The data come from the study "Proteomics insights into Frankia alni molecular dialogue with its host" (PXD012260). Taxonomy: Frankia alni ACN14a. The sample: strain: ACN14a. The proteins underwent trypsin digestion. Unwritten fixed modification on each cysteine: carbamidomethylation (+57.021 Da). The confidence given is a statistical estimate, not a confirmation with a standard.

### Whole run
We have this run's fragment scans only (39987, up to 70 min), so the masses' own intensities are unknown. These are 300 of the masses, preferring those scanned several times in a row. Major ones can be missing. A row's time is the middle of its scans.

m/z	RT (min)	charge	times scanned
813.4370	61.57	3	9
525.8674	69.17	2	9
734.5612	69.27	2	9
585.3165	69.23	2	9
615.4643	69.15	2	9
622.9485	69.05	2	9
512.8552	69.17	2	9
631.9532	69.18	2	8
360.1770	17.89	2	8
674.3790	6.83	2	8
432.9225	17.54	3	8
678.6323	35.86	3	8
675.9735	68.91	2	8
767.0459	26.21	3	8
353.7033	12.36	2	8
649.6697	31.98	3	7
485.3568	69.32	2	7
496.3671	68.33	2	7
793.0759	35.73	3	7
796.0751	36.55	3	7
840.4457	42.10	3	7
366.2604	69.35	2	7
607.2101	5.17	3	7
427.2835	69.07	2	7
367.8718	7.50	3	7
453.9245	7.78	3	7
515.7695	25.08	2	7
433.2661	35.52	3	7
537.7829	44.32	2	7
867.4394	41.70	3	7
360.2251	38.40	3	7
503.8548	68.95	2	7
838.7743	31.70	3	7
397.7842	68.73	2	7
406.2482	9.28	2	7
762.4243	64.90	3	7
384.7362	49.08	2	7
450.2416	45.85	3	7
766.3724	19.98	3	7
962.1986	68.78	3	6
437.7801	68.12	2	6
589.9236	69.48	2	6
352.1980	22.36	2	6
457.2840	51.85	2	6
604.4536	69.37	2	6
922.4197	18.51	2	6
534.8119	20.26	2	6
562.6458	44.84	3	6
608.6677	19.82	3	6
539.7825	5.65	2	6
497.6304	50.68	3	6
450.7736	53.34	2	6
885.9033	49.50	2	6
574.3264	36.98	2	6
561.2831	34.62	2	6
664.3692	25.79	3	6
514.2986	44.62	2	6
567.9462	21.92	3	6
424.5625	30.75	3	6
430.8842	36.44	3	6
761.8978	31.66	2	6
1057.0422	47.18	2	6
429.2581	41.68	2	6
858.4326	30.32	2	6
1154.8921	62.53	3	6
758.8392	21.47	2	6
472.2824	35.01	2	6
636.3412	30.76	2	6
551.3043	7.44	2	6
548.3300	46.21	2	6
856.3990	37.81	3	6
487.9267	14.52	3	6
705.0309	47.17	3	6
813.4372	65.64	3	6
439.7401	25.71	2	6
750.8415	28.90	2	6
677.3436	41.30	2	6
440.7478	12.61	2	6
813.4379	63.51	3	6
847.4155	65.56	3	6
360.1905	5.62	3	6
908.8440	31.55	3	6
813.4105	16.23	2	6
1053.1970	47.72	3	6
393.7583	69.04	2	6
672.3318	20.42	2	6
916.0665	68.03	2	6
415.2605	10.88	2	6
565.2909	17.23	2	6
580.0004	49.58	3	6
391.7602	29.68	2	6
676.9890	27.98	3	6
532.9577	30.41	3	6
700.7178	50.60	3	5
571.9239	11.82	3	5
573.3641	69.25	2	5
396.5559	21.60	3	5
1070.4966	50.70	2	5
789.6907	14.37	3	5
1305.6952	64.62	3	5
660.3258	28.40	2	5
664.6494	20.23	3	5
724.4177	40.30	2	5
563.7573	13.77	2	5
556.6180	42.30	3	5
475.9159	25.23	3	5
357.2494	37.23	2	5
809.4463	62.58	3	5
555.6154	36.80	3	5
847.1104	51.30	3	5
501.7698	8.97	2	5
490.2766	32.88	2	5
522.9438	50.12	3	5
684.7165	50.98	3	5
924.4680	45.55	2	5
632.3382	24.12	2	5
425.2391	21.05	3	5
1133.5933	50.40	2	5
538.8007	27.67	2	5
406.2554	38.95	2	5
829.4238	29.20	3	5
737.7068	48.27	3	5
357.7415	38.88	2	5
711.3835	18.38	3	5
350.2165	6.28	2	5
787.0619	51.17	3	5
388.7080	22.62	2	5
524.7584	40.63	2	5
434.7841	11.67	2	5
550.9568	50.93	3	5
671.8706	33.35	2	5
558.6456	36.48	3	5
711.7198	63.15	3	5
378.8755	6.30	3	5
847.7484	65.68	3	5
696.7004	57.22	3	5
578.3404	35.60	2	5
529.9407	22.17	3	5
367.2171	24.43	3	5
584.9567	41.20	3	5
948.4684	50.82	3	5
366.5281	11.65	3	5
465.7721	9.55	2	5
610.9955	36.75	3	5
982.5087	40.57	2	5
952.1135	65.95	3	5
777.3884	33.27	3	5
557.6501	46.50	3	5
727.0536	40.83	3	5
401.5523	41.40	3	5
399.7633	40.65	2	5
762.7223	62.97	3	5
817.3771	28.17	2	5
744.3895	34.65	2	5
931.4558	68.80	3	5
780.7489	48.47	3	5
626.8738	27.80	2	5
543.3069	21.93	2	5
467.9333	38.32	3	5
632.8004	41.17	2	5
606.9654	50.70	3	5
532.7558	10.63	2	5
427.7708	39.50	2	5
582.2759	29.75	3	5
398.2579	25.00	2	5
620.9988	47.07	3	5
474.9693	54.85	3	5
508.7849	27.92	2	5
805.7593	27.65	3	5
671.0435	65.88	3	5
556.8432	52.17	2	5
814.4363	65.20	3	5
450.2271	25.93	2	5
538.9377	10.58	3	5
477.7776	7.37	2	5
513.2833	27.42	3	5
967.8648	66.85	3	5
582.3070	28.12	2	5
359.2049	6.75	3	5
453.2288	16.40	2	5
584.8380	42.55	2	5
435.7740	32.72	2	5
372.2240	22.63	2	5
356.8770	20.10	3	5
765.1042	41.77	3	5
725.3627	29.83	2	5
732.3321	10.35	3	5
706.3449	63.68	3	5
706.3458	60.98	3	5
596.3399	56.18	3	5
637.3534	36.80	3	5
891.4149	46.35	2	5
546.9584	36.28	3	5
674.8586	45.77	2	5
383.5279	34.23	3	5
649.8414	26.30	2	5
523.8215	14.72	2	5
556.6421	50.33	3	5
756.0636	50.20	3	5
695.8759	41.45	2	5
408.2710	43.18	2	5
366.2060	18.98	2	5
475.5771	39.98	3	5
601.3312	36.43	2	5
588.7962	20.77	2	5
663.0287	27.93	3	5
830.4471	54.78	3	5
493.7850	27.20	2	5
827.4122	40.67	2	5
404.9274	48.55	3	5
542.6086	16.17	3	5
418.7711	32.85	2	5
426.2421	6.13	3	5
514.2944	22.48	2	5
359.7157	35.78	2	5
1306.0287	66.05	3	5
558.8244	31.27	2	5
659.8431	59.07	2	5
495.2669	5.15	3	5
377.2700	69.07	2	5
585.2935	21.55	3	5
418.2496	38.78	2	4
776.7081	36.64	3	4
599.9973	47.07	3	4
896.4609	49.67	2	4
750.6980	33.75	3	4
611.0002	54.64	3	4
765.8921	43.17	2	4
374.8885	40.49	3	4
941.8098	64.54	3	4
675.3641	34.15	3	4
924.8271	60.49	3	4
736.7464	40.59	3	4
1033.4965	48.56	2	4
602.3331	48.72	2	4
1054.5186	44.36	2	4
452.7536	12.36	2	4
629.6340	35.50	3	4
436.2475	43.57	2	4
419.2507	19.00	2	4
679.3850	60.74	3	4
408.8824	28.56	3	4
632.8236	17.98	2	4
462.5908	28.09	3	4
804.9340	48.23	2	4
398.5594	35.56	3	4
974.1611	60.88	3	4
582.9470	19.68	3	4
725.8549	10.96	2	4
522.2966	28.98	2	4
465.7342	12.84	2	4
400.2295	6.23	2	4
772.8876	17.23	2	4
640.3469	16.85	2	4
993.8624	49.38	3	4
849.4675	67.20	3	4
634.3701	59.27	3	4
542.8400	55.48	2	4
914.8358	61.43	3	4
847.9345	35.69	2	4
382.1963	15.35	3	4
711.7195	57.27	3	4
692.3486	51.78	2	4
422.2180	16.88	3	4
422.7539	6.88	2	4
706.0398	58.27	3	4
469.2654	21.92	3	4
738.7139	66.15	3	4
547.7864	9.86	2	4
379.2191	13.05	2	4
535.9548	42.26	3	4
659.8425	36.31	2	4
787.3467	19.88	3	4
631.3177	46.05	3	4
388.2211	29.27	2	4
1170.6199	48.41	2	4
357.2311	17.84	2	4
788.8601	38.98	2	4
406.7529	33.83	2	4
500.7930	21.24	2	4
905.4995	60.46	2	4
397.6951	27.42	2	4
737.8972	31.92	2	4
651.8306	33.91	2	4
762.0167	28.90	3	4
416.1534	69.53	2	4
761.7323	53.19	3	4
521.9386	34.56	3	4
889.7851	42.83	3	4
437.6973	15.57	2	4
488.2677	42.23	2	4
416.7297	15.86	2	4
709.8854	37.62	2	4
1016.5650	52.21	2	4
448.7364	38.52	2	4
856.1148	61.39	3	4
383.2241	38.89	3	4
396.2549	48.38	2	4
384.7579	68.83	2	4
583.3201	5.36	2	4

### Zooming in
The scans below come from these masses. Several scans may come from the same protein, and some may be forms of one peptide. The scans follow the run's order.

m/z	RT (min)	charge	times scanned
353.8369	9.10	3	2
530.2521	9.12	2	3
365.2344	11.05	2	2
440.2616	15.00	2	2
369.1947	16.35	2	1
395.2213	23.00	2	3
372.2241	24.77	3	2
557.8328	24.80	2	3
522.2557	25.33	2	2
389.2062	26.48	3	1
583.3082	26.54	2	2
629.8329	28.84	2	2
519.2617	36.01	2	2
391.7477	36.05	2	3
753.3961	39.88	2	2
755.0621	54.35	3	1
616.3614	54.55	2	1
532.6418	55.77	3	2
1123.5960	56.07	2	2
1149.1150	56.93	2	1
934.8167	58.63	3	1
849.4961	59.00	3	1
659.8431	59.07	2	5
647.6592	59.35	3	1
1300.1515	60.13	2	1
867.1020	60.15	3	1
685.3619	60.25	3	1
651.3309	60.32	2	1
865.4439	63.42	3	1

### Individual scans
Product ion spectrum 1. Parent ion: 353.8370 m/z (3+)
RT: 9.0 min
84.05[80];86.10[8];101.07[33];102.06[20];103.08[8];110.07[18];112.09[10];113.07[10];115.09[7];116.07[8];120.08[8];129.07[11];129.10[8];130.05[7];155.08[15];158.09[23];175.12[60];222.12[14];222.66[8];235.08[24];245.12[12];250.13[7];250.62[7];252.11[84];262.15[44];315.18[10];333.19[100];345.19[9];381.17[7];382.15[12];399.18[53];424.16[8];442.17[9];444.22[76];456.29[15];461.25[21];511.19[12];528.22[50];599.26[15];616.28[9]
Putative peptide: NHFEAQASR [very high]
What each peak is:
* 175.12 = y1 +R
* 262.15 = y2 +S
* 333.19 = y3 +A
* 461.25 = y4 +Q
* 252.11 = b2 +NH
* 399.18 = b3 +F
* 528.22 = b4 +E
* 599.26 = b5 +A
* 158.09 = y1-NH3
* 245.12 = y2-NH3
* 315.18 = y3-H2O
* 444.22 = y4-NH3
* 222.12 = y4-H2O++
* 235.08 = b2-NH3
* 381.17 = b3-H2O
* 382.15 = b3-NH3
* 511.19 = b4-NH3
* 84.05 = immonium E-H2O
* 101.07 = immonium Q
* 102.06 = immonium E
* 110.07 = immonium H
* 112.09 = immonium R-NH3
* 120.08 = immonium F

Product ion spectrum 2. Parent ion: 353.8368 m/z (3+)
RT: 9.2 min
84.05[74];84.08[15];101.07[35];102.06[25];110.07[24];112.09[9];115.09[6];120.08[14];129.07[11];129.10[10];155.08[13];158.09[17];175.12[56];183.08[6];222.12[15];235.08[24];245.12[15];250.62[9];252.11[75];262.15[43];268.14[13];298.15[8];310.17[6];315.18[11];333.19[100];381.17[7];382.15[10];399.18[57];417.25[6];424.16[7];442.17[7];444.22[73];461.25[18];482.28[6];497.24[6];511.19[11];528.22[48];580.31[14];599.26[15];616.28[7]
Same precursor as scan 1 and at about the same time. Recurring here: that scan's b2, b3, b4, b5, y1, y2, y3 and y4.
Putative peptide: NHFEAQASR [very high]
What each peak is:
* 175.12 = y1 +R
* 262.15 = y2 +S
* 333.19 = y3 +A
* 461.25 = y4 +Q
* 252.11 = b2 +NH
* 399.18 = b3 +F
* 528.22 = b4 +E
* 599.26 = b5 +A
* 158.09 = y1-NH3
* 245.12 = y2-NH3
* 315.18 = y3-H2O
* 444.22 = y4-NH3
* 222.12 = y4-H2O++
* 235.08 = b2-NH3
* 381.17 = b3-H2O
* 382.15 = b3-NH3
* 511.19 = b4-NH3
* 84.05 = immonium E-H2O
* 101.07 = immonium Q
* 102.06 = immonium E
* 110.07 = immonium H
* 112.09 = immonium R-NH3
* 120.08 = immonium F

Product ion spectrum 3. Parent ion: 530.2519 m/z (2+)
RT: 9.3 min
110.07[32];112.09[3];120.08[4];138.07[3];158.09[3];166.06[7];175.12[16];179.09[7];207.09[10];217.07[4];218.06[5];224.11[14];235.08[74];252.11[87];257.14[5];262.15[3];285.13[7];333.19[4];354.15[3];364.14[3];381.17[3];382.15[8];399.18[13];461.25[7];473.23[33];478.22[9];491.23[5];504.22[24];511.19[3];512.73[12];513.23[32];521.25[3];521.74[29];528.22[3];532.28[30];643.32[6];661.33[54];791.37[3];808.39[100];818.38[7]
Same neutral mass as scan 1, in a different charge state and at about the same time. Shared peaks include that scan's b2, b3, b4, y1, y2, y3 and y4.
Putative peptide: NHFEAQASR [very high]
What each peak is:
* 175.12 = y1 +R
* 262.15 = y2 +S
* 333.19 = y3 +A
* 461.25 = y4 +Q
* 532.28 = y5 +A
* 661.33 = y6 +E
* 808.39 = y7 +F
* 473.23 = y8++ +H
* 252.11 = b2 +NH
* 399.18 = b3 +F
* 528.22 = b4 +E
* 158.09 = y1-NH3
* 643.32 = y6-H2O
* 791.37 = y7-NH3
* 235.08 = b2-NH3
* 381.17 = b3-H2O
* 382.15 = b3-NH3
* 511.19 = b4-NH3
* 224.11 = a2
* 521.25 = parent-H2O++
* 521.74 = parent-NH3++
* 257.14 = int HF-CO
* 285.13 = int HF
* 110.07 = immonium H
* 112.09 = immonium R-NH3
* 120.08 = immonium F

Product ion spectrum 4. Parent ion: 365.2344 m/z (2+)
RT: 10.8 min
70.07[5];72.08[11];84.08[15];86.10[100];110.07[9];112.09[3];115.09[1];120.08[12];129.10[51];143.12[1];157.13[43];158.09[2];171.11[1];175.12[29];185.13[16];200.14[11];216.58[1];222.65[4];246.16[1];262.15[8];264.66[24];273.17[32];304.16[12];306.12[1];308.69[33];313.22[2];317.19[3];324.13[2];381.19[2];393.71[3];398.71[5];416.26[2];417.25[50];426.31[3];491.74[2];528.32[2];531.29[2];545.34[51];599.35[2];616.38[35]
Putative peptide: LALASVR [very low]; or LALAVSR [very low]
What each peak is (first sequence):
* 175.12 = y1 +R
* 545.34 = y5
* 273.17 = y5++
* 616.38 = y6 +A
* 308.69 = y6++
* 185.13 = b2 +LA
* 158.09 = y1-NH3
* 528.32 = y5-NH3
* 264.66 = y5-NH3++
* 599.35 = y6-NH3
* 157.13 = a2
* 72.08 = immonium V
* 86.10 = immonium L/I
* 112.09 = immonium R-NH3

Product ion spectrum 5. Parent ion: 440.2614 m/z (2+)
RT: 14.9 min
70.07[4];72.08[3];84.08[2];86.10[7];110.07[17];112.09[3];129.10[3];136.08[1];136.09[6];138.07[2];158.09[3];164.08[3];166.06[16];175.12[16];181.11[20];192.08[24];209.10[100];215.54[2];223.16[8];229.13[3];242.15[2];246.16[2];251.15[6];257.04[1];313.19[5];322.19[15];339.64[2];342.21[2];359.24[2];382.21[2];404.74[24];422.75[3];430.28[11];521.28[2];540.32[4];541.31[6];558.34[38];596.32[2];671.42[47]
Putative peptide: AHIQALAR [very high]
What each peak is:
* 175.12 = y1 +R
* 246.16 = y2 +A
* 359.24 = y3 +L
* 430.28 = y4 +A
* 558.34 = y5 +Q
* 671.42 = y6 +I
* 404.74 = y7++ +H
* 209.10 = b2 +AH
* 322.19 = b3 +I
* 521.28 = b5 +QA
* 158.09 = y1-NH3
* 229.13 = y2-NH3
* 342.21 = y3-NH3
* 541.31 = y5-NH3
* 181.11 = a2
* 223.16 = int HI-CO
* 242.15 = int IQ
* 251.15 = int HI
* 313.19 = int IQA
* 86.10 = immonium L/I
* 110.07 = immonium H
* 112.09 = immonium R-NH3

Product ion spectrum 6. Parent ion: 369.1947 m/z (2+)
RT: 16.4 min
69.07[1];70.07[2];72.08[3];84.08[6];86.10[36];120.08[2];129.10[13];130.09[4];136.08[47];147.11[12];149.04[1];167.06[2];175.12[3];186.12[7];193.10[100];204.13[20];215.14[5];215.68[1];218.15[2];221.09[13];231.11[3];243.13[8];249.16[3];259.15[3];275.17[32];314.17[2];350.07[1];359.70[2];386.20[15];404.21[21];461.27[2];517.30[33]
Putative peptide: GYIEAGK [very high]
What each peak is:
* 147.11 = y1 +K
* 204.13 = y2 +G
* 275.17 = y3 +A
* 404.21 = y4 +E
* 517.30 = y5 +I
* 259.15 = y5++
* 221.09 = b2 +GY
* 129.10 = y1-H2O
* 130.09 = y1-NH3
* 186.12 = y2-H2O
* 386.20 = y4-H2O
* 193.10 = a2
* 215.14 = int IE-CO
* 243.13 = int IE
* 314.17 = int IEA
* 84.08 = immonium K-NH3
* 86.10 = immonium L/I
* 136.08 = immonium Y

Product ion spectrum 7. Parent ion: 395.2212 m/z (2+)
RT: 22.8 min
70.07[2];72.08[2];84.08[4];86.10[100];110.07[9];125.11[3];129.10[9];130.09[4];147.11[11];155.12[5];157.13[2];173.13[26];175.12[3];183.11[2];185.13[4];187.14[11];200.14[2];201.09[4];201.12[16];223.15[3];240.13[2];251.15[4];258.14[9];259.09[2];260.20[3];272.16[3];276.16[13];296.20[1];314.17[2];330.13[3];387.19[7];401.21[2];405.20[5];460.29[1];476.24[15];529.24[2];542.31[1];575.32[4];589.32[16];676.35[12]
Putative peptide: LSLAEEK [very high]
What each peak is:
* 147.11 = y1 +K
* 276.16 = y2 +E
* 405.20 = y3 +E
* 476.24 = y4 +A
* 589.32 = y5 +L
* 676.35 = y6 +S
* 201.12 = b2 +LS
* 129.10 = y1-H2O
* 130.09 = y1-NH3
* 258.14 = y2-H2O
* 387.19 = y3-H2O
* 183.11 = b2-H2O
* 296.20 = b3-H2O
* 173.13 = a2
* 157.13 = int LA-CO
* 185.13 = int LA
* 201.09 = int AE
* 259.09 = int EE
* 272.16 = int SLA
* 314.17 = int LAE
* 330.13 = int AEE
* 401.21 = int SLAE
* 84.08 = immonium K-NH3
* 86.10 = immonium L/I

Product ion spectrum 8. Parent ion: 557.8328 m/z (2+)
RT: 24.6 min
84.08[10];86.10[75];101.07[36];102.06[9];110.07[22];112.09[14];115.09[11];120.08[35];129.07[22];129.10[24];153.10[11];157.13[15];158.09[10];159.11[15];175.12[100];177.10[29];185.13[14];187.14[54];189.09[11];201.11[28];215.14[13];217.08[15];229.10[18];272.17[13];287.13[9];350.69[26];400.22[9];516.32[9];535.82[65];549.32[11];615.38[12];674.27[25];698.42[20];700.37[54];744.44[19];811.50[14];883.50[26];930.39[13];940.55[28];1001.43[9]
Putative peptide: TIREVVIER [very high]
What each peak is:
* 175.12 = y1 +R
* 516.32 = y4 +VIE
* 615.38 = y5 +V
* 215.14 = b2 +TI
* 698.42 = b6
* 811.50 = b7 +I
* 940.55 = b8 +E
* 158.09 = y1-NH3
* 287.13 = y2-NH3
* 400.22 = y3-NH3
* 883.50 = y7-NH3
* 187.14 = a2
* 549.32 = parent-NH3++
* 86.10 = immonium L/I
* 102.06 = immonium E
* 112.09 = immonium R-NH3

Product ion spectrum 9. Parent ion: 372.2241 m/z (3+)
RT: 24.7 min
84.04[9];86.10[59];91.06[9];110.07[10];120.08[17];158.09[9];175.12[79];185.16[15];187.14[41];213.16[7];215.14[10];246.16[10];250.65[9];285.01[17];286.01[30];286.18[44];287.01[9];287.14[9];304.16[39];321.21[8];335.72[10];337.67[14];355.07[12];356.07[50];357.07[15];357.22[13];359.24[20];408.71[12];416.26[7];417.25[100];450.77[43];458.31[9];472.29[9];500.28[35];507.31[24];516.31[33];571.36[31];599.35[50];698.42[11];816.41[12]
Same neutral mass as scan 8, at another charge and at about the same time. The peaks in common include that scan's b2, b6, y1 and y4.
Putative peptide: TIREVVIER [very high]
What each peak is:
* 175.12 = y1 +R
* 304.16 = y2 +E
* 417.25 = y3 +I
* 516.31 = y4 +V
* 450.77 = y7++ +REV
* 507.31 = y8++ +I
* 215.14 = b2 +TI
* 500.28 = b4 +RE
* 250.65 = b4++
* 599.35 = b5 +V
* 698.42 = b6 +V
* 158.09 = y1-NH3
* 287.14 = y2-NH3
* 187.14 = a2
* 472.29 = a4
* 571.36 = a5
* 185.16 = int VI-CO
* 213.16 = int VI
* 84.04 = immonium E-H2O
* 86.10 = immonium L/I

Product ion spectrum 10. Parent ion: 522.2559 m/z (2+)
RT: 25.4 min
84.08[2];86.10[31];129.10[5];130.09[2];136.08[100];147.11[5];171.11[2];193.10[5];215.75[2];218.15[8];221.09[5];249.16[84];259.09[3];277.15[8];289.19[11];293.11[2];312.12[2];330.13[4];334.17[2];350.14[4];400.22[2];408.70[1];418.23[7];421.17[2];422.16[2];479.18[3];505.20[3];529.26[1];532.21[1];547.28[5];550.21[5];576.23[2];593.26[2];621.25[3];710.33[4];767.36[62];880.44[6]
Putative peptide: YIGYEEAAK [very high]
What each peak is:
* 147.11 = y1 +K
* 218.15 = y2 +A
* 289.19 = y3 +A
* 418.23 = y4 +E
* 547.28 = y5 +E
* 710.33 = y6 +Y
* 767.36 = y7 +G
* 880.44 = y8 +I
* 277.15 = b2 +YI
* 334.17 = b3 +G
* 129.10 = y1-H2O
* 130.09 = y1-NH3
* 400.22 = y4-H2O
* 529.26 = y5-H2O
* 249.16 = a2
* 171.11 = int IG
* 193.10 = int GY-CO
* 221.09 = int GY
* 259.09 = int EE
* 293.11 = int YE
* 312.12 = int EEA-H2O
* 330.13 = int EEA
* 350.14 = int GYE
* 422.16 = int YEE
* 479.18 = int GYEE
* 84.08 = immonium K-NH3
* 86.10 = immonium L/I
* 136.08 = immonium Y

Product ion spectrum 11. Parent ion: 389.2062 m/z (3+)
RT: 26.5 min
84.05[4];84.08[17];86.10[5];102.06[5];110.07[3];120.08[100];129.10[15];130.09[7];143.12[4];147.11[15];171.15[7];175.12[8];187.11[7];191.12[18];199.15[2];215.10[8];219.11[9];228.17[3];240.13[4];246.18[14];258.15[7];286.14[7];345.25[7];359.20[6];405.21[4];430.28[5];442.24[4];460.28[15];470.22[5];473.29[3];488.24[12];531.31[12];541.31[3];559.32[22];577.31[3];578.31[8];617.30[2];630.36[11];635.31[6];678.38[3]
Putative peptide: KETEFADVVK [high]
What each peak is:
* 147.11 = y1 +K
* 246.18 = y2 +V
* 345.25 = y3 +V
* 460.28 = y4 +D
* 531.31 = y5 +A
* 678.38 = y6 +F
* 258.15 = b2 +KE
* 488.24 = b4 +TE
* 635.31 = b5 +F
* 129.10 = y1-H2O
* 130.09 = y1-NH3
* 228.17 = y2-H2O
* 240.13 = b2-H2O
* 470.22 = b4-H2O
* 617.30 = b5-H2O
* 171.15 = int VV-CO
* 187.11 = int DV-CO
* 191.12 = int FA-CO
* 199.15 = int VV
* 215.10 = int DV
* 219.11 = int FA
* 286.14 = int ADV
* 84.05 = immonium E-H2O
* 84.08 = immonium K-NH3
* 102.06 = immonium E
* 120.08 = immonium F

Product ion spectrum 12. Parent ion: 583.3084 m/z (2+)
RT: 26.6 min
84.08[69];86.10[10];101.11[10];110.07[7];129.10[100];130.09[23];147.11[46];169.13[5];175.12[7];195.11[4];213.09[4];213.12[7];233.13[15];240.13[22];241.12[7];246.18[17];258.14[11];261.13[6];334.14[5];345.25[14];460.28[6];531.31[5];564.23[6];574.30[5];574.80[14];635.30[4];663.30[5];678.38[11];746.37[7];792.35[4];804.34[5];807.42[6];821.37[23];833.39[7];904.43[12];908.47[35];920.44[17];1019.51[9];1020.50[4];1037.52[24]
The same neutral mass as scan 11, at another charge and at about the same time. The peaks in common include scan 11's b2, b5, y1, y2, y3, y4, y5 and y6.
Putative peptide: KETEFADVVK [very high]
What each peak is:
* 147.11 = y1 +K
* 246.18 = y2 +V
* 345.25 = y3 +V
* 460.28 = y4 +D
* 531.31 = y5 +A
* 678.38 = y6 +F
* 807.42 = y7 +E
* 908.47 = y8 +T
* 1037.52 = y9 +E
* 258.14 = b2 +KE
* 635.30 = b5 +TEF
* 821.37 = b7 +AD
* 920.44 = b8 +V
* 1019.51 = b9 +V
* 129.10 = y1-H2O
* 130.09 = y1-NH3
* 240.13 = b2-H2O
* 241.12 = b2-NH3
* 804.34 = b7-NH3
* 101.11 = a1
* 574.30 = parent-H2O++
* 574.80 = parent-NH3++
* 334.14 = int FAD
* 84.08 = immonium K-NH3

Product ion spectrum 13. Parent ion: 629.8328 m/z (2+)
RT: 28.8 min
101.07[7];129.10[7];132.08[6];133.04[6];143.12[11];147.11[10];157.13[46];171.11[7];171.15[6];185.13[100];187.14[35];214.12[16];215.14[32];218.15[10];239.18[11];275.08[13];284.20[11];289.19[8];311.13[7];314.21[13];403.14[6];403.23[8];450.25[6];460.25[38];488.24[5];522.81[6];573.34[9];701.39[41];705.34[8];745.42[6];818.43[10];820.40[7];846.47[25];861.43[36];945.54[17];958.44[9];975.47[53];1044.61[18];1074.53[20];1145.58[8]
Putative peptide: IAVNCAGIGNAAK [very high]
What each peak is:
* 147.11 = y1 +K
* 218.15 = y2 +A
* 289.19 = y3 +A
* 403.23 = y4 +N
* 460.25 = y5 +G
* 573.34 = y6 +I
* 701.39 = y8 +AG
* 861.43 = y9 +C
* 975.47 = y10 +N
* 488.24 = y10++
* 1074.53 = y11 +V
* 1145.58 = y12 +A
* 185.13 = b2 +IA
* 284.20 = b3 +V
* 129.10 = y1-H2O
* 958.44 = y10-NH3
* 157.13 = a2
* 143.12 = int AV-CO
* 171.11 = int AV
* 214.12 = int VN
* 275.08 = int NC
* 403.14 = int NCAG
* 133.04 = immonium C(cam)

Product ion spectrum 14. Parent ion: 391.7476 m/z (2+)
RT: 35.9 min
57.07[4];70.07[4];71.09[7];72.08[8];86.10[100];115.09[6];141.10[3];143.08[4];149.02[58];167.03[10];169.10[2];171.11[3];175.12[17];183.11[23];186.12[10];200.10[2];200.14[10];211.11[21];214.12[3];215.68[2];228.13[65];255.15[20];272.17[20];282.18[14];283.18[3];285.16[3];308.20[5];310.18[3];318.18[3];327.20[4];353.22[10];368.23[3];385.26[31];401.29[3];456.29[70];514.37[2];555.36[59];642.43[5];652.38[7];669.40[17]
Putative peptide: LNVALPR [very high]
What each peak is:
* 175.12 = y1 +R
* 272.17 = y2 +P
* 385.26 = y3 +L
* 456.29 = y4 +A
* 555.36 = y5 +V
* 669.40 = y6 +N
* 228.13 = b2 +LN
* 327.20 = b3 +V
* 255.15 = y2-NH3
* 368.23 = y3-NH3
* 652.38 = y6-NH3
* 211.11 = b2-NH3
* 310.18 = b3-NH3
* 200.14 = a2
* 171.11 = int VA
* 186.12 = int NV-CO
* 214.12 = int NV
* 282.18 = int ALP
* 285.16 = int NVA
* 70.07 = immonium P
* 72.08 = immonium V
* 86.10 = immonium L/I

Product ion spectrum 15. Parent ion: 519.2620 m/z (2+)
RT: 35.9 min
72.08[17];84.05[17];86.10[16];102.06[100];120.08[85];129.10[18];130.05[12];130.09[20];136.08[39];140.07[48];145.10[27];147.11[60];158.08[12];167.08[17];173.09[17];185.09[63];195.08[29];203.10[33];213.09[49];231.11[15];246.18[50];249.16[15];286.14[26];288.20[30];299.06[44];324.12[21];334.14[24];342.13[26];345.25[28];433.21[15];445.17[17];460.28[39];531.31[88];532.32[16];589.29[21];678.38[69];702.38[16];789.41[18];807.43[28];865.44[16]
Relative to scan 11, this peptide measures about 128.09 Da lighter. Recurring here: scan 11's y1, y2, y3, y4, y5 and y6.
Putative peptide: ETEFADVVK [very high]
What each peak is:
* 147.11 = y1 +K
* 246.18 = y2 +V
* 345.25 = y3 +V
* 460.28 = y4 +D
* 531.31 = y5 +A
* 678.38 = y6 +F
* 807.43 = y7 +E
* 129.10 = y1-H2O
* 130.09 = y1-NH3
* 789.41 = y7-H2O
* 213.09 = b2-H2O
* 342.13 = b3-H2O
* 102.06 = a1
* 203.10 = a2
* 286.14 = int ADV
* 334.14 = int FAD
* 433.21 = int FADV
* 72.08 = immonium V
* 84.05 = immonium E-H2O
* 120.08 = immonium F

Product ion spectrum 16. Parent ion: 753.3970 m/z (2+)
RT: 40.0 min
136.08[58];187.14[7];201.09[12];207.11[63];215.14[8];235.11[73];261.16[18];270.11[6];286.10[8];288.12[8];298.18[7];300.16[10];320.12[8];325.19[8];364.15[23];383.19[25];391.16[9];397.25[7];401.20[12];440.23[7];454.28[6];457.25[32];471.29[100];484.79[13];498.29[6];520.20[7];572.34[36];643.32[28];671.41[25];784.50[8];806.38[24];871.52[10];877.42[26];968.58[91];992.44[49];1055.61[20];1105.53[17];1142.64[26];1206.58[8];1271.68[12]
Putative peptide: YAESSPSIVTPLNK [very high]
What each peak is:
* 261.16 = y2 +NK
* 471.29 = y4 +PL
* 572.34 = y5 +T
* 671.41 = y6 +V
* 784.50 = y7 +I
* 871.52 = y8 +S
* 968.58 = y9 +P
* 484.79 = y9++
* 1055.61 = y10 +S
* 1142.64 = y11 +S
* 1271.68 = y12 +E
* 235.11 = b2 +YA
* 364.15 = b3 +E
* 520.20 = b5-H2O
* 207.11 = a2
* 201.09 = int AE
* 270.11 = int AES-H2O
* 288.12 = int AES
* 298.18 = int PSI
* 325.19 = int PLN
* 397.25 = int PSIV
* 498.29 = int PSIVT
* 136.08 = immonium Y
Likely interfering peptide: ADLTIDAYGEPANR, 2+, precursor 753.36. Ions: b3 300.16, b4 401.20, y4 457.25, y6 643.32, y7 806.38, y8 877.42, y9 992.44, y10 1105.53, y11 1206.58

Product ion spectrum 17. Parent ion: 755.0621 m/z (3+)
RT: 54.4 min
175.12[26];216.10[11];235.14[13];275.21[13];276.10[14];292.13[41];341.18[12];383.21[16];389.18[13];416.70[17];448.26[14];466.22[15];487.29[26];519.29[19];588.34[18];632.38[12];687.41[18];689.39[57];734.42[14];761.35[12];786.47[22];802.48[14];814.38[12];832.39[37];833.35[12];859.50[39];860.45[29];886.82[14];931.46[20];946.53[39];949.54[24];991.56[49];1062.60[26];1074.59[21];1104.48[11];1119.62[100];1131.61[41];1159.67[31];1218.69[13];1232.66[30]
Putative peptide: M[Oxidation]QIADSVAVVTGGASGLGLATATR picked at isotope +1 [very high]
What each peak is:
* 175.12 = y1 +R
* 448.26 = y4 +TAT
* 519.29 = y5 +A
* 632.38 = y6 +L
* 689.39 = y7 +G
* 802.48 = y8 +L
* 859.50 = y9 +G
* 946.53 = y10 +S
* 1074.59 = y12 +GA
* 1131.61 = y13 +G
* 1232.66 = y14 +T
* 276.10 = b2 +M[Oxidation]Q
* 389.18 = b3 +I
* 761.35 = b7
* 832.39 = b8 +A
* 931.46 = b9 +V
* 814.38 = b8-H2O
* 216.10 = int TGG

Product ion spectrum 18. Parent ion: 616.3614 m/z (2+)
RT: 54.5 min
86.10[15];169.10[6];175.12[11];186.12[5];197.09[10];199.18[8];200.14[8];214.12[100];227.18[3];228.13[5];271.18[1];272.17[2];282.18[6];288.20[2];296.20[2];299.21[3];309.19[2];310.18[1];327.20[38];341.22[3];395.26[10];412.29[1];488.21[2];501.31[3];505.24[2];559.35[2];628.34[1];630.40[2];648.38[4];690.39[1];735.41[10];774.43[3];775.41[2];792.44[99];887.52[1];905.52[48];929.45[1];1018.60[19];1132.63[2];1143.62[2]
Putative peptide: VNLIGSFNVIR [very high]
What each peak is:
* 175.12 = y1 +R
* 288.20 = y2 +I
* 501.31 = y4 +NV
* 648.38 = y5 +F
* 735.41 = y6 +S
* 792.44 = y7 +G
* 905.52 = y8 +I
* 1018.60 = y9 +L
* 214.12 = b2 +VN
* 327.20 = b3 +L
* 271.18 = y2-NH3
* 774.43 = y7-H2O
* 775.41 = y7-NH3
* 887.52 = y8-H2O
* 197.09 = b2-NH3
* 309.19 = b3-H2O
* 310.18 = b3-NH3
* 186.12 = a2
* 299.21 = a3
* 199.18 = int LI-CO
* 200.14 = int NL-CO
* 227.18 = int LI
* 228.13 = int NL
* 341.22 = int NLI
* 86.10 = immonium L/I

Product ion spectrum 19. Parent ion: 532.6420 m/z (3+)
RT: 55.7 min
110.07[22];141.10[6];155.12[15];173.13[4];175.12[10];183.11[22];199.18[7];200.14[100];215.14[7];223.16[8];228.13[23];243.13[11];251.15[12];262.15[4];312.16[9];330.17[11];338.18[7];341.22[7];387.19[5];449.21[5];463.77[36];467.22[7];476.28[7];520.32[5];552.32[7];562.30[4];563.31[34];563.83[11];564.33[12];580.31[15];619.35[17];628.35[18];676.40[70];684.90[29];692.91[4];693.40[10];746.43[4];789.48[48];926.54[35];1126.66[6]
Putative peptide: NLLESIHILSTISR [very high]
What each peak is:
* 175.12 = y1 +R
* 262.15 = y2 +S
* 476.28 = y4 +TI
* 563.31 = y5 +S
* 676.40 = y6 +L
* 789.48 = y7 +I
* 926.54 = y8 +H
* 463.77 = y8++
* 520.32 = y9++ +I
* 1126.66 = y10 +S
* 563.83 = y10++
* 628.35 = y11++ +E
* 684.90 = y12++ +L
* 228.13 = b2 +NL
* 341.22 = b3 +L
* 619.35 = y11-H2O++
* 200.14 = a2
* 215.14 = int TI
* 223.16 = int IH-CO
* 243.13 = int LE
* 251.15 = int IH
* 312.16 = int LES-H2O
* 330.17 = int LES
* 338.18 = int SIH
* 467.22 = int ESIH
* 110.07 = immonium H

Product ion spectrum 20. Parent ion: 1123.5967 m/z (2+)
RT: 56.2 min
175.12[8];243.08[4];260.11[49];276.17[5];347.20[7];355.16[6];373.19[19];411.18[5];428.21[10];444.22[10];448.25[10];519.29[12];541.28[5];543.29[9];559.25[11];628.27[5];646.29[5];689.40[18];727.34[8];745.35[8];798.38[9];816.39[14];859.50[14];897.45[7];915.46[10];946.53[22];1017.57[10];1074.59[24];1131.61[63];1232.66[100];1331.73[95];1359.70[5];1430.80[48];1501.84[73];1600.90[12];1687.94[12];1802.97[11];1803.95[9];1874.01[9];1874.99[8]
Putative peptide: MQIADSVAVVTGGASGLGLATATR [very high]
What each peak is:
* 175.12 = y1 +R
* 276.17 = y2 +T
* 347.20 = y3 +A
* 448.25 = y4 +T
* 519.29 = y5 +A
* 689.40 = y7 +GL
* 859.50 = y9 +GL
* 946.53 = y10 +S
* 1017.57 = y11 +A
* 1074.59 = y12 +G
* 1131.61 = y13 +G
* 1232.66 = y14 +T
* 1331.73 = y15 +V
* 1430.80 = y16 +V
* 1501.84 = y17 +A
* 1600.90 = y18 +V
* 1687.94 = y19 +S
* 1802.97 = y20 +D
* 1874.01 = y21 +A
* 260.11 = b2 +MQ
* 373.19 = b3 +I
* 559.25 = b5 +AD
* 646.29 = b6 +S
* 745.35 = b7 +V
* 816.39 = b8 +A
* 915.46 = b9 +V
* 243.08 = b2-NH3
* 628.27 = b6-H2O
* 727.34 = b7-H2O
* 798.38 = b8-H2O
* 897.45 = b9-H2O

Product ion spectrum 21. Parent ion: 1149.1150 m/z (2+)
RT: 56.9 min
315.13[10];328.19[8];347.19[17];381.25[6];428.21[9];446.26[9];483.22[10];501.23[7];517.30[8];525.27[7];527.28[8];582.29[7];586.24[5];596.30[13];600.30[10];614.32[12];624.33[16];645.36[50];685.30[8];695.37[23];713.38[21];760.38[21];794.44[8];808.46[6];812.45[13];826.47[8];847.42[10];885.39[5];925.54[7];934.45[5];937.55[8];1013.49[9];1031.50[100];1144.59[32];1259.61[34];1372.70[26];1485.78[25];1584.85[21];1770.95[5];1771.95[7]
Putative peptide: LVDAGASVVLLDLPSSN[Deamidated]GAAVAEK [very high]
What each peak is:
* 347.19 = y3 +AEK
* 446.26 = y4 +V
* 517.30 = y5 +A
* 645.36 = y7 +GA
* 760.38 = y8 +N[Deamidated]
* 847.42 = y9 +S
* 934.45 = y10 +S
* 1031.50 = y11 +P
* 1144.59 = y12 +L
* 1259.61 = y13 +D
* 1372.70 = y14 +L
* 1485.78 = y15 +L
* 1584.85 = y16 +V
* 1770.95 = y18 +SV
* 328.19 = b3 +LVD
* 527.28 = b6 +AGA
* 614.32 = b7 +S
* 713.38 = b8 +V
* 812.45 = b9 +V
* 925.54 = b10 +L
* 1013.49 = y11-H2O
* 596.30 = b7-H2O
* 695.37 = b8-H2O
* 794.44 = b9-H2O
* 315.13 = int DAGA
* 1771.95 = y18 13C

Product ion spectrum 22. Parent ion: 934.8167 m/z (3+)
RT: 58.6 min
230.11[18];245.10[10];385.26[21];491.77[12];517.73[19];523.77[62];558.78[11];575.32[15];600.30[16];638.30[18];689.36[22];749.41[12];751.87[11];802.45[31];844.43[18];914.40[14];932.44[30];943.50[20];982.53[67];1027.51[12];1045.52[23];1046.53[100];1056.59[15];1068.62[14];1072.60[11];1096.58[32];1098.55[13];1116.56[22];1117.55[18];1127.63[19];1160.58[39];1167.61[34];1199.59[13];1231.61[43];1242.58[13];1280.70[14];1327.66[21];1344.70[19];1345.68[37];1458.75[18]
Putative peptide: LGSPDEYGLLATQIIANPM[Oxidation]LNGETIR [high]
What each peak is:
* 575.32 = y5
* 689.36 = y6 +N
* 802.45 = y7 +L
* 1046.53 = y9 +PM[Oxidation]
* 523.77 = y9++
* 1160.58 = y10 +N
* 1231.61 = y11 +A
* 1344.70 = y12 +I
* 932.44 = b9
* 1045.52 = b10 +L
* 1116.56 = b11 +A
* 1345.68 = b13 +TQ
* 1458.75 = b14 +I
* 982.53 = y9-CH4SO
* 491.77 = y9-CH4SO++
* 1096.58 = y10-CH4SO
* 1167.61 = y11-CH4SO
* 1280.70 = y12-CH4SO
* 1027.51 = b10-H2O
* 1098.55 = b11-H2O
* 1199.59 = b12-H2O
* 1327.66 = b13-H2O
* 230.11 = int TQ
* 245.10 = int PM[Oxidation]

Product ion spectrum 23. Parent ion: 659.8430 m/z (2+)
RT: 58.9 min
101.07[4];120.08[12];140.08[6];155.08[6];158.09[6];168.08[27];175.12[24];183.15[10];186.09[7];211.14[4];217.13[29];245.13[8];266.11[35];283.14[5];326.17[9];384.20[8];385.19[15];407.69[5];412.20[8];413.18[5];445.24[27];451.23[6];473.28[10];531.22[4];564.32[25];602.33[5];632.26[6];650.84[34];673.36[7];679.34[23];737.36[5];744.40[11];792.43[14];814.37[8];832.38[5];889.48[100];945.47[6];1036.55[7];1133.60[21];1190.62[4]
Putative peptide: QGPFPLDLFER [very high]
What each peak is:
* 175.12 = y1 +R
* 451.23 = y3 +FE
* 564.32 = y4 +L
* 679.34 = y5 +D
* 792.43 = y6 +L
* 889.48 = y7 +P
* 445.24 = y7++
* 1036.55 = y8 +F
* 1133.60 = y9 +P
* 1190.62 = y10 +G
* 186.09 = b2 +QG
* 283.14 = b3 +P
* 168.08 = b2-H2O
* 266.11 = b3-NH3
* 412.20 = b4-H2O
* 413.18 = b4-NH3
* 737.36 = b7-H2O
* 101.07 = a1
* 158.09 = a2
* 650.84 = parent-H2O++
* 155.08 = int GP
* 183.15 = int PL-CO
* 211.14 = int PL
* 217.13 = int PF-CO
* 245.13 = int PF
* 326.17 = int PLD
* 120.08 = immonium F

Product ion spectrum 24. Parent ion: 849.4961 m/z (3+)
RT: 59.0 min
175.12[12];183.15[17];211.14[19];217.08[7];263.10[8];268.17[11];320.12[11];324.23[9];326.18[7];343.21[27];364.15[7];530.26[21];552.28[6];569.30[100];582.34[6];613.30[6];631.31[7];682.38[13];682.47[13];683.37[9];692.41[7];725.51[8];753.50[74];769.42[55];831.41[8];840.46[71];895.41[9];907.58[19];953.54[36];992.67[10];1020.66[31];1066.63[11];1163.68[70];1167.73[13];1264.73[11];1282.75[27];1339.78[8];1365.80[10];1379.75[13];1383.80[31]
Putative peptide: IRVVTIAPGLFDTPLLASLPEPAR [very high]
What each peak is:
* 175.12 = y1 +R
* 343.21 = y3 +PA
* 569.30 = y5 +PE
* 769.42 = y7 +SL
* 840.46 = y8 +A
* 953.54 = y9 +L
* 1066.63 = y10 +L
* 1163.68 = y11 +P
* 582.34 = y11++
* 1264.73 = y12 +T
* 1379.75 = y13 +D
* 682.47 = b6
* 753.50 = b7 +A
* 907.58 = b9 +PG
* 1020.66 = b10 +L
* 1167.73 = b11 +F
* 1282.75 = b12 +D
* 1383.80 = b13 +T
* 692.41 = b13++
* 326.18 = y3-NH3
* 552.28 = y5-NH3
* 1365.80 = b13-H2O
* 725.51 = a7
* 992.67 = a10
* 183.15 = int PL-CO
* 211.14 = int PL
* 217.08 = int DT
* 263.10 = int FD
* 268.17 = int PGL
* 324.23 = int PLL
* 364.15 = int FDT
* 530.26 = int PGLFD
* 631.31 = int PGLFDT

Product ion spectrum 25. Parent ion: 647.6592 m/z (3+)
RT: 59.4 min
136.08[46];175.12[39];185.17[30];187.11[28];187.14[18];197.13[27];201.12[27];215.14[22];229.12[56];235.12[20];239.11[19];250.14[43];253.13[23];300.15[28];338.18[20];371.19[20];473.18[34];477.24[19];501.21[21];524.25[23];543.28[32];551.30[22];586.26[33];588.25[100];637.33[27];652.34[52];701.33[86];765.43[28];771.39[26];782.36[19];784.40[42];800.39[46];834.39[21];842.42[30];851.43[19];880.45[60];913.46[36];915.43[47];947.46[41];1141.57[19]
Putative peptide: LTEAQLDAALDVLSM[Oxidation]THP [very high]
What each peak is:
* 253.13 = y2 +HP
* 501.21 = y4 +M[Oxidation]T
* 588.25 = y5 +S
* 701.33 = y6 +L
* 915.43 = y8 +DV
* 215.14 = b2 +LT
* 543.28 = b5 +EAQ
* 771.39 = b7 +LD
* 842.42 = b8 +A
* 913.46 = b9 +A
* 1141.57 = b11 +LD
* 235.12 = y2-H2O
* 524.25 = y5-CH4SO
* 637.33 = y6-CH4SO
* 851.43 = y8-CH4SO
* 197.13 = b2-H2O
* 187.14 = a2
* 300.15 = int LDA
* 371.19 = int LDAA
* 473.18 = int SM[Oxidation]TH
Likely interfering peptide: TPQCSLFLLDITNVYR, 3+, precursor 647.34. Ions: y1 175.12, y2 338.18, y4 551.30, y5 652.34, y6 765.43, y7 880.45, b8 947.46

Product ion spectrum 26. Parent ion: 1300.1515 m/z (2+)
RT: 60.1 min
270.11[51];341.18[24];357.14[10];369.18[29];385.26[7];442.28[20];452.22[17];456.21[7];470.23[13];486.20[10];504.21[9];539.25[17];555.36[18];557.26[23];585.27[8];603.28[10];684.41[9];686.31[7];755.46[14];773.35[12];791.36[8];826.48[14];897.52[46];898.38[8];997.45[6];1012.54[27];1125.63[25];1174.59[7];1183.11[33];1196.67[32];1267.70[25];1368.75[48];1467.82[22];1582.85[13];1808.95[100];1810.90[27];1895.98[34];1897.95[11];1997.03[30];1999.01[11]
Putative peptide: FSPGDVTSPEDVTAALDAAAELGPLR [very high]
What each peak is:
* 385.26 = y3 +PLR
* 442.28 = y4 +G
* 555.36 = y5 +L
* 826.48 = y8 +AAE
* 897.52 = y9 +A
* 1012.54 = y10 +D
* 1125.63 = y11 +L
* 1196.67 = y12 +A
* 1267.70 = y13 +A
* 1368.75 = y14 +T
* 1467.82 = y15 +V
* 1582.85 = y16 +D
* 1808.95 = y18 +PE
* 1895.98 = y19 +S
* 1997.03 = y20 +T
* 1183.11 = y24++
* 504.21 = b5
* 603.28 = b6 +V
* 791.36 = b8 +TS
* 1174.59 = y24-NH3++
* 486.20 = b5-H2O
* 585.27 = b6-H2O
* 686.31 = b7-H2O
* 773.35 = b8-H2O
* 270.11 = int PGD
* 357.14 = int SPGD
* 369.18 = int PGDV
* 470.23 = int PGDVT
* 557.26 = int PGDVTS

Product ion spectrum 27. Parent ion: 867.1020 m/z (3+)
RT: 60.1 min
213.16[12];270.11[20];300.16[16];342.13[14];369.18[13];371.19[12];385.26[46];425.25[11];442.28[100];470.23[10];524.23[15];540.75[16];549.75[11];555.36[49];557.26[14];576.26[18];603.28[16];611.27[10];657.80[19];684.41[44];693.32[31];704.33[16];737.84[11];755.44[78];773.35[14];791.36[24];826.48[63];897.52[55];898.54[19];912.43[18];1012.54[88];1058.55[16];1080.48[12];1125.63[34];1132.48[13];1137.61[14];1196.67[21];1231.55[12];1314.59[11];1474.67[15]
The same neutral mass as scan 26, in a different charge state and at about the same time. The peaks in common include that scan's y3, y4, y5, y8, y9, y10, y11 and y12.
Putative peptide: FSPGDVTSPEDVTAALDAAAELGPLR [very high]
What each peak is:
* 385.26 = y3 +PLR
* 442.28 = y4 +G
* 555.36 = y5 +L
* 684.41 = y6 +E
* 755.44 = y7 +A
* 826.48 = y8 +A
* 897.52 = y9 +A
* 1012.54 = y10 +D
* 1125.63 = y11 +L
* 1196.67 = y12 +A
* 603.28 = b6
* 704.33 = b7 +T
* 791.36 = b8 +S
* 1132.48 = b11 +PED
* 1231.55 = b12 +V
* 1474.67 = b15 +TAA
* 425.25 = y4-NH3
* 773.35 = b8-H2O
* 1314.59 = b13-H2O
* 270.11 = int PGD
* 300.16 = int ALD
* 342.13 = int PED
* 369.18 = int PGDV
* 371.19 = int AALD
* 470.23 = int PGDVT
* 557.26 = int PGDVTS

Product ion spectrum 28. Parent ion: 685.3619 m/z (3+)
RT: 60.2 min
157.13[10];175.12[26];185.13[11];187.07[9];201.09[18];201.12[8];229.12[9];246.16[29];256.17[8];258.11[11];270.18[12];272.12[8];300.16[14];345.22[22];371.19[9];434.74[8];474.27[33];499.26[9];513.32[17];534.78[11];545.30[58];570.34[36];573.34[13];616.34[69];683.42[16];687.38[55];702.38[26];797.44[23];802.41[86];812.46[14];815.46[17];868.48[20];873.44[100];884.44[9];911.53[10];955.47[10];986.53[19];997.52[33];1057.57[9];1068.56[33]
Putative peptide: LGVLDADIAEAIADAAAEVAR [very high]
What each peak is:
* 175.12 = y1 +R
* 246.16 = y2 +A
* 345.22 = y3 +V
* 474.27 = y4 +E
* 545.30 = y5 +A
* 616.34 = y6 +A
* 687.38 = y7 +A
* 802.41 = y8 +D
* 873.44 = y9 +A
* 986.53 = y10 +I
* 1057.57 = y11 +A
* 270.18 = b3 +LGV
* 797.44 = b8
* 868.48 = b9 +A
* 997.52 = b10 +E
* 1068.56 = b11 +A
* 229.12 = y4-NH3++
* 884.44 = y18-NH3++
* 157.13 = int IA-CO
* 185.13 = int IA
* 187.07 = int DA
* 201.09 = int AE
* 256.17 = int AIA
* 258.11 = int ADA
* 272.12 = int AEA
* 300.16 = int LDA
* 371.19 = int ADIA

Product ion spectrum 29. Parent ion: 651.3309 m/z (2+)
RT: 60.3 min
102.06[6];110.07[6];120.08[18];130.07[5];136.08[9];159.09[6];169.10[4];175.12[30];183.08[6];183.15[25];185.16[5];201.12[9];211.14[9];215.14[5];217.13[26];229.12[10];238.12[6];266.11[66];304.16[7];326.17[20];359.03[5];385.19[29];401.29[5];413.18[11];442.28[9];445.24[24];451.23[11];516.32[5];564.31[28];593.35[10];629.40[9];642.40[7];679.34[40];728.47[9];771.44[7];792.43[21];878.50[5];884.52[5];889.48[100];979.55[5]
Against scan 23, this peptide measures about 17.02 Da lighter. Recurring here: scan 23's y1, y3, y4, y5, y6, y7 and y7++. Moved by the same mass: scan 23's b3 to 266.11.
Putative peptide: [Gln->pyro-Glu]-QGPFPLDLFER [very high]
What each peak is:
* 175.12 = y1 +R
* 304.16 = y2 +E
* 451.23 = y3 +F
* 564.31 = y4 +L
* 679.34 = y5 +D
* 792.43 = y6 +L
* 889.48 = y7 +P
* 445.24 = y7++
* 266.11 = b3 +[Gln->pyro-Glu]-QGP
* 413.18 = b4 +F
* 238.12 = a3
* 385.19 = a4
* 183.15 = int PL-CO
* 201.12 = int LD-CO
* 211.14 = int PL
* 229.12 = int LD
* 326.17 = int PLD
* 102.06 = immonium E
* 120.08 = immonium F

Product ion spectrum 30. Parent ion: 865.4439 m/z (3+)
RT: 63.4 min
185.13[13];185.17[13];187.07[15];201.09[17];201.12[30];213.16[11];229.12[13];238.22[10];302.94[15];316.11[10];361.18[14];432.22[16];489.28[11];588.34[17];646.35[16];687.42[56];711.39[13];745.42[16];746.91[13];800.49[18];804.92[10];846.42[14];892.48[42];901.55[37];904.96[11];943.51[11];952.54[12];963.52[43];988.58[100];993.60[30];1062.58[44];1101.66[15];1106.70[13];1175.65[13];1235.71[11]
Putative peptide: no reliable match

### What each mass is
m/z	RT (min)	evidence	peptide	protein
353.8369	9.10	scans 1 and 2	NHFEAQASR	fumC
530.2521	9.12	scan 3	NHFEAQASR	fumC
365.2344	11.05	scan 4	LALASVR (only a guess)	Maltokinase (Q0RDE3), if the peptide is right
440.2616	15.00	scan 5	AHIQALAR	fumC
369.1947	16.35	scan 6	GYIEAGK	fumC
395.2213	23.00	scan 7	LSLAEEK	fumC
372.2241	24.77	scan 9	TIREVVIER	fumC
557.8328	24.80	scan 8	TIREVVIER	fumC
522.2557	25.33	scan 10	YIGYEEAAK	fumC
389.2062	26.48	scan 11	KETEFADVVK	fumC
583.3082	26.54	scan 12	KETEFADVVK	fumC
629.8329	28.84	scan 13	IAVNCAGIGNAAK	Oxidoreductase (Q0RGG7)
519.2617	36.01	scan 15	ETEFADVVK	fumC
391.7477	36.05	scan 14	LNVALPR	fumC
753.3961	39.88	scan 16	YAESSPSIVTPLNK	fumC
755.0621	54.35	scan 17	M[Oxidation]QIADSVAVVTGGASGLGLATATR picked at isotope +1	Oxidoreductase (Q0RGG7)
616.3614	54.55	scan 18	VNLIGSFNVIR	Oxidoreductase (Q0RGG7)
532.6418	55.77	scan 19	NLLESIHILSTISR	fumC
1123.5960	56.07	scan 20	MQIADSVAVVTGGASGLGLATATR	Oxidoreductase (Q0RGG7)
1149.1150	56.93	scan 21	LVDAGASVVLLDLPSSN[Deamidated]GAAVAEK	Oxidoreductase (Q0RGG7)
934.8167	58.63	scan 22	LGSPDEYGLLATQIIANPM[Oxidation]LNGETIR	Oxidoreductase (Q0RGG7)
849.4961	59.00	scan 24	IRVVTIAPGLFDTPLLASLPEPAR	Oxidoreductase (Q0RGG7)
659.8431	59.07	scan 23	QGPFPLDLFER	Oxidoreductase (Q0RGG7)
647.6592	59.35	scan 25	LTEAQLDAALDVLSM[Oxidation]THP	fumC
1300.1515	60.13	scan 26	FSPGDVTSPEDVTAALDAAAELGPLR	Oxidoreductase (Q0RGG7)
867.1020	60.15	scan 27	FSPGDVTSPEDVTAALDAAAELGPLR	Oxidoreductase (Q0RGG7)
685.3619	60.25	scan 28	LGVLDADIAEAIADAAAEVAR	fumC
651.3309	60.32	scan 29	[Gln->pyro-Glu]-QGPFPLDLFER	Oxidoreductase (Q0RGG7)
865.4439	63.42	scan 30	unknown	-

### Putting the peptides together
- Scans 1, 2, 3, 5, 6, 7, 8, 9, 10, 11, 12, 14, 15, 16, 19, 25 and 28: 13 peptides of Fumarate hydratase class II (fumC, Q0RCP9). These scans cover residues 62-69, 81-101, 187-196, 228-234, 276-284, 381-394, 414-436 and 440-480 of its 480 residues.
- Scans 13, 17, 18, 20, 21, 22, 23, 24, 26, 27 and 29: 8 peptides of Oxidoreductase (FRAAL4779, Q0RGG7). These scans cover residues 1-48, 55-93, 98-108, 112-122, 182-205 and 218-243 of its 253 residues.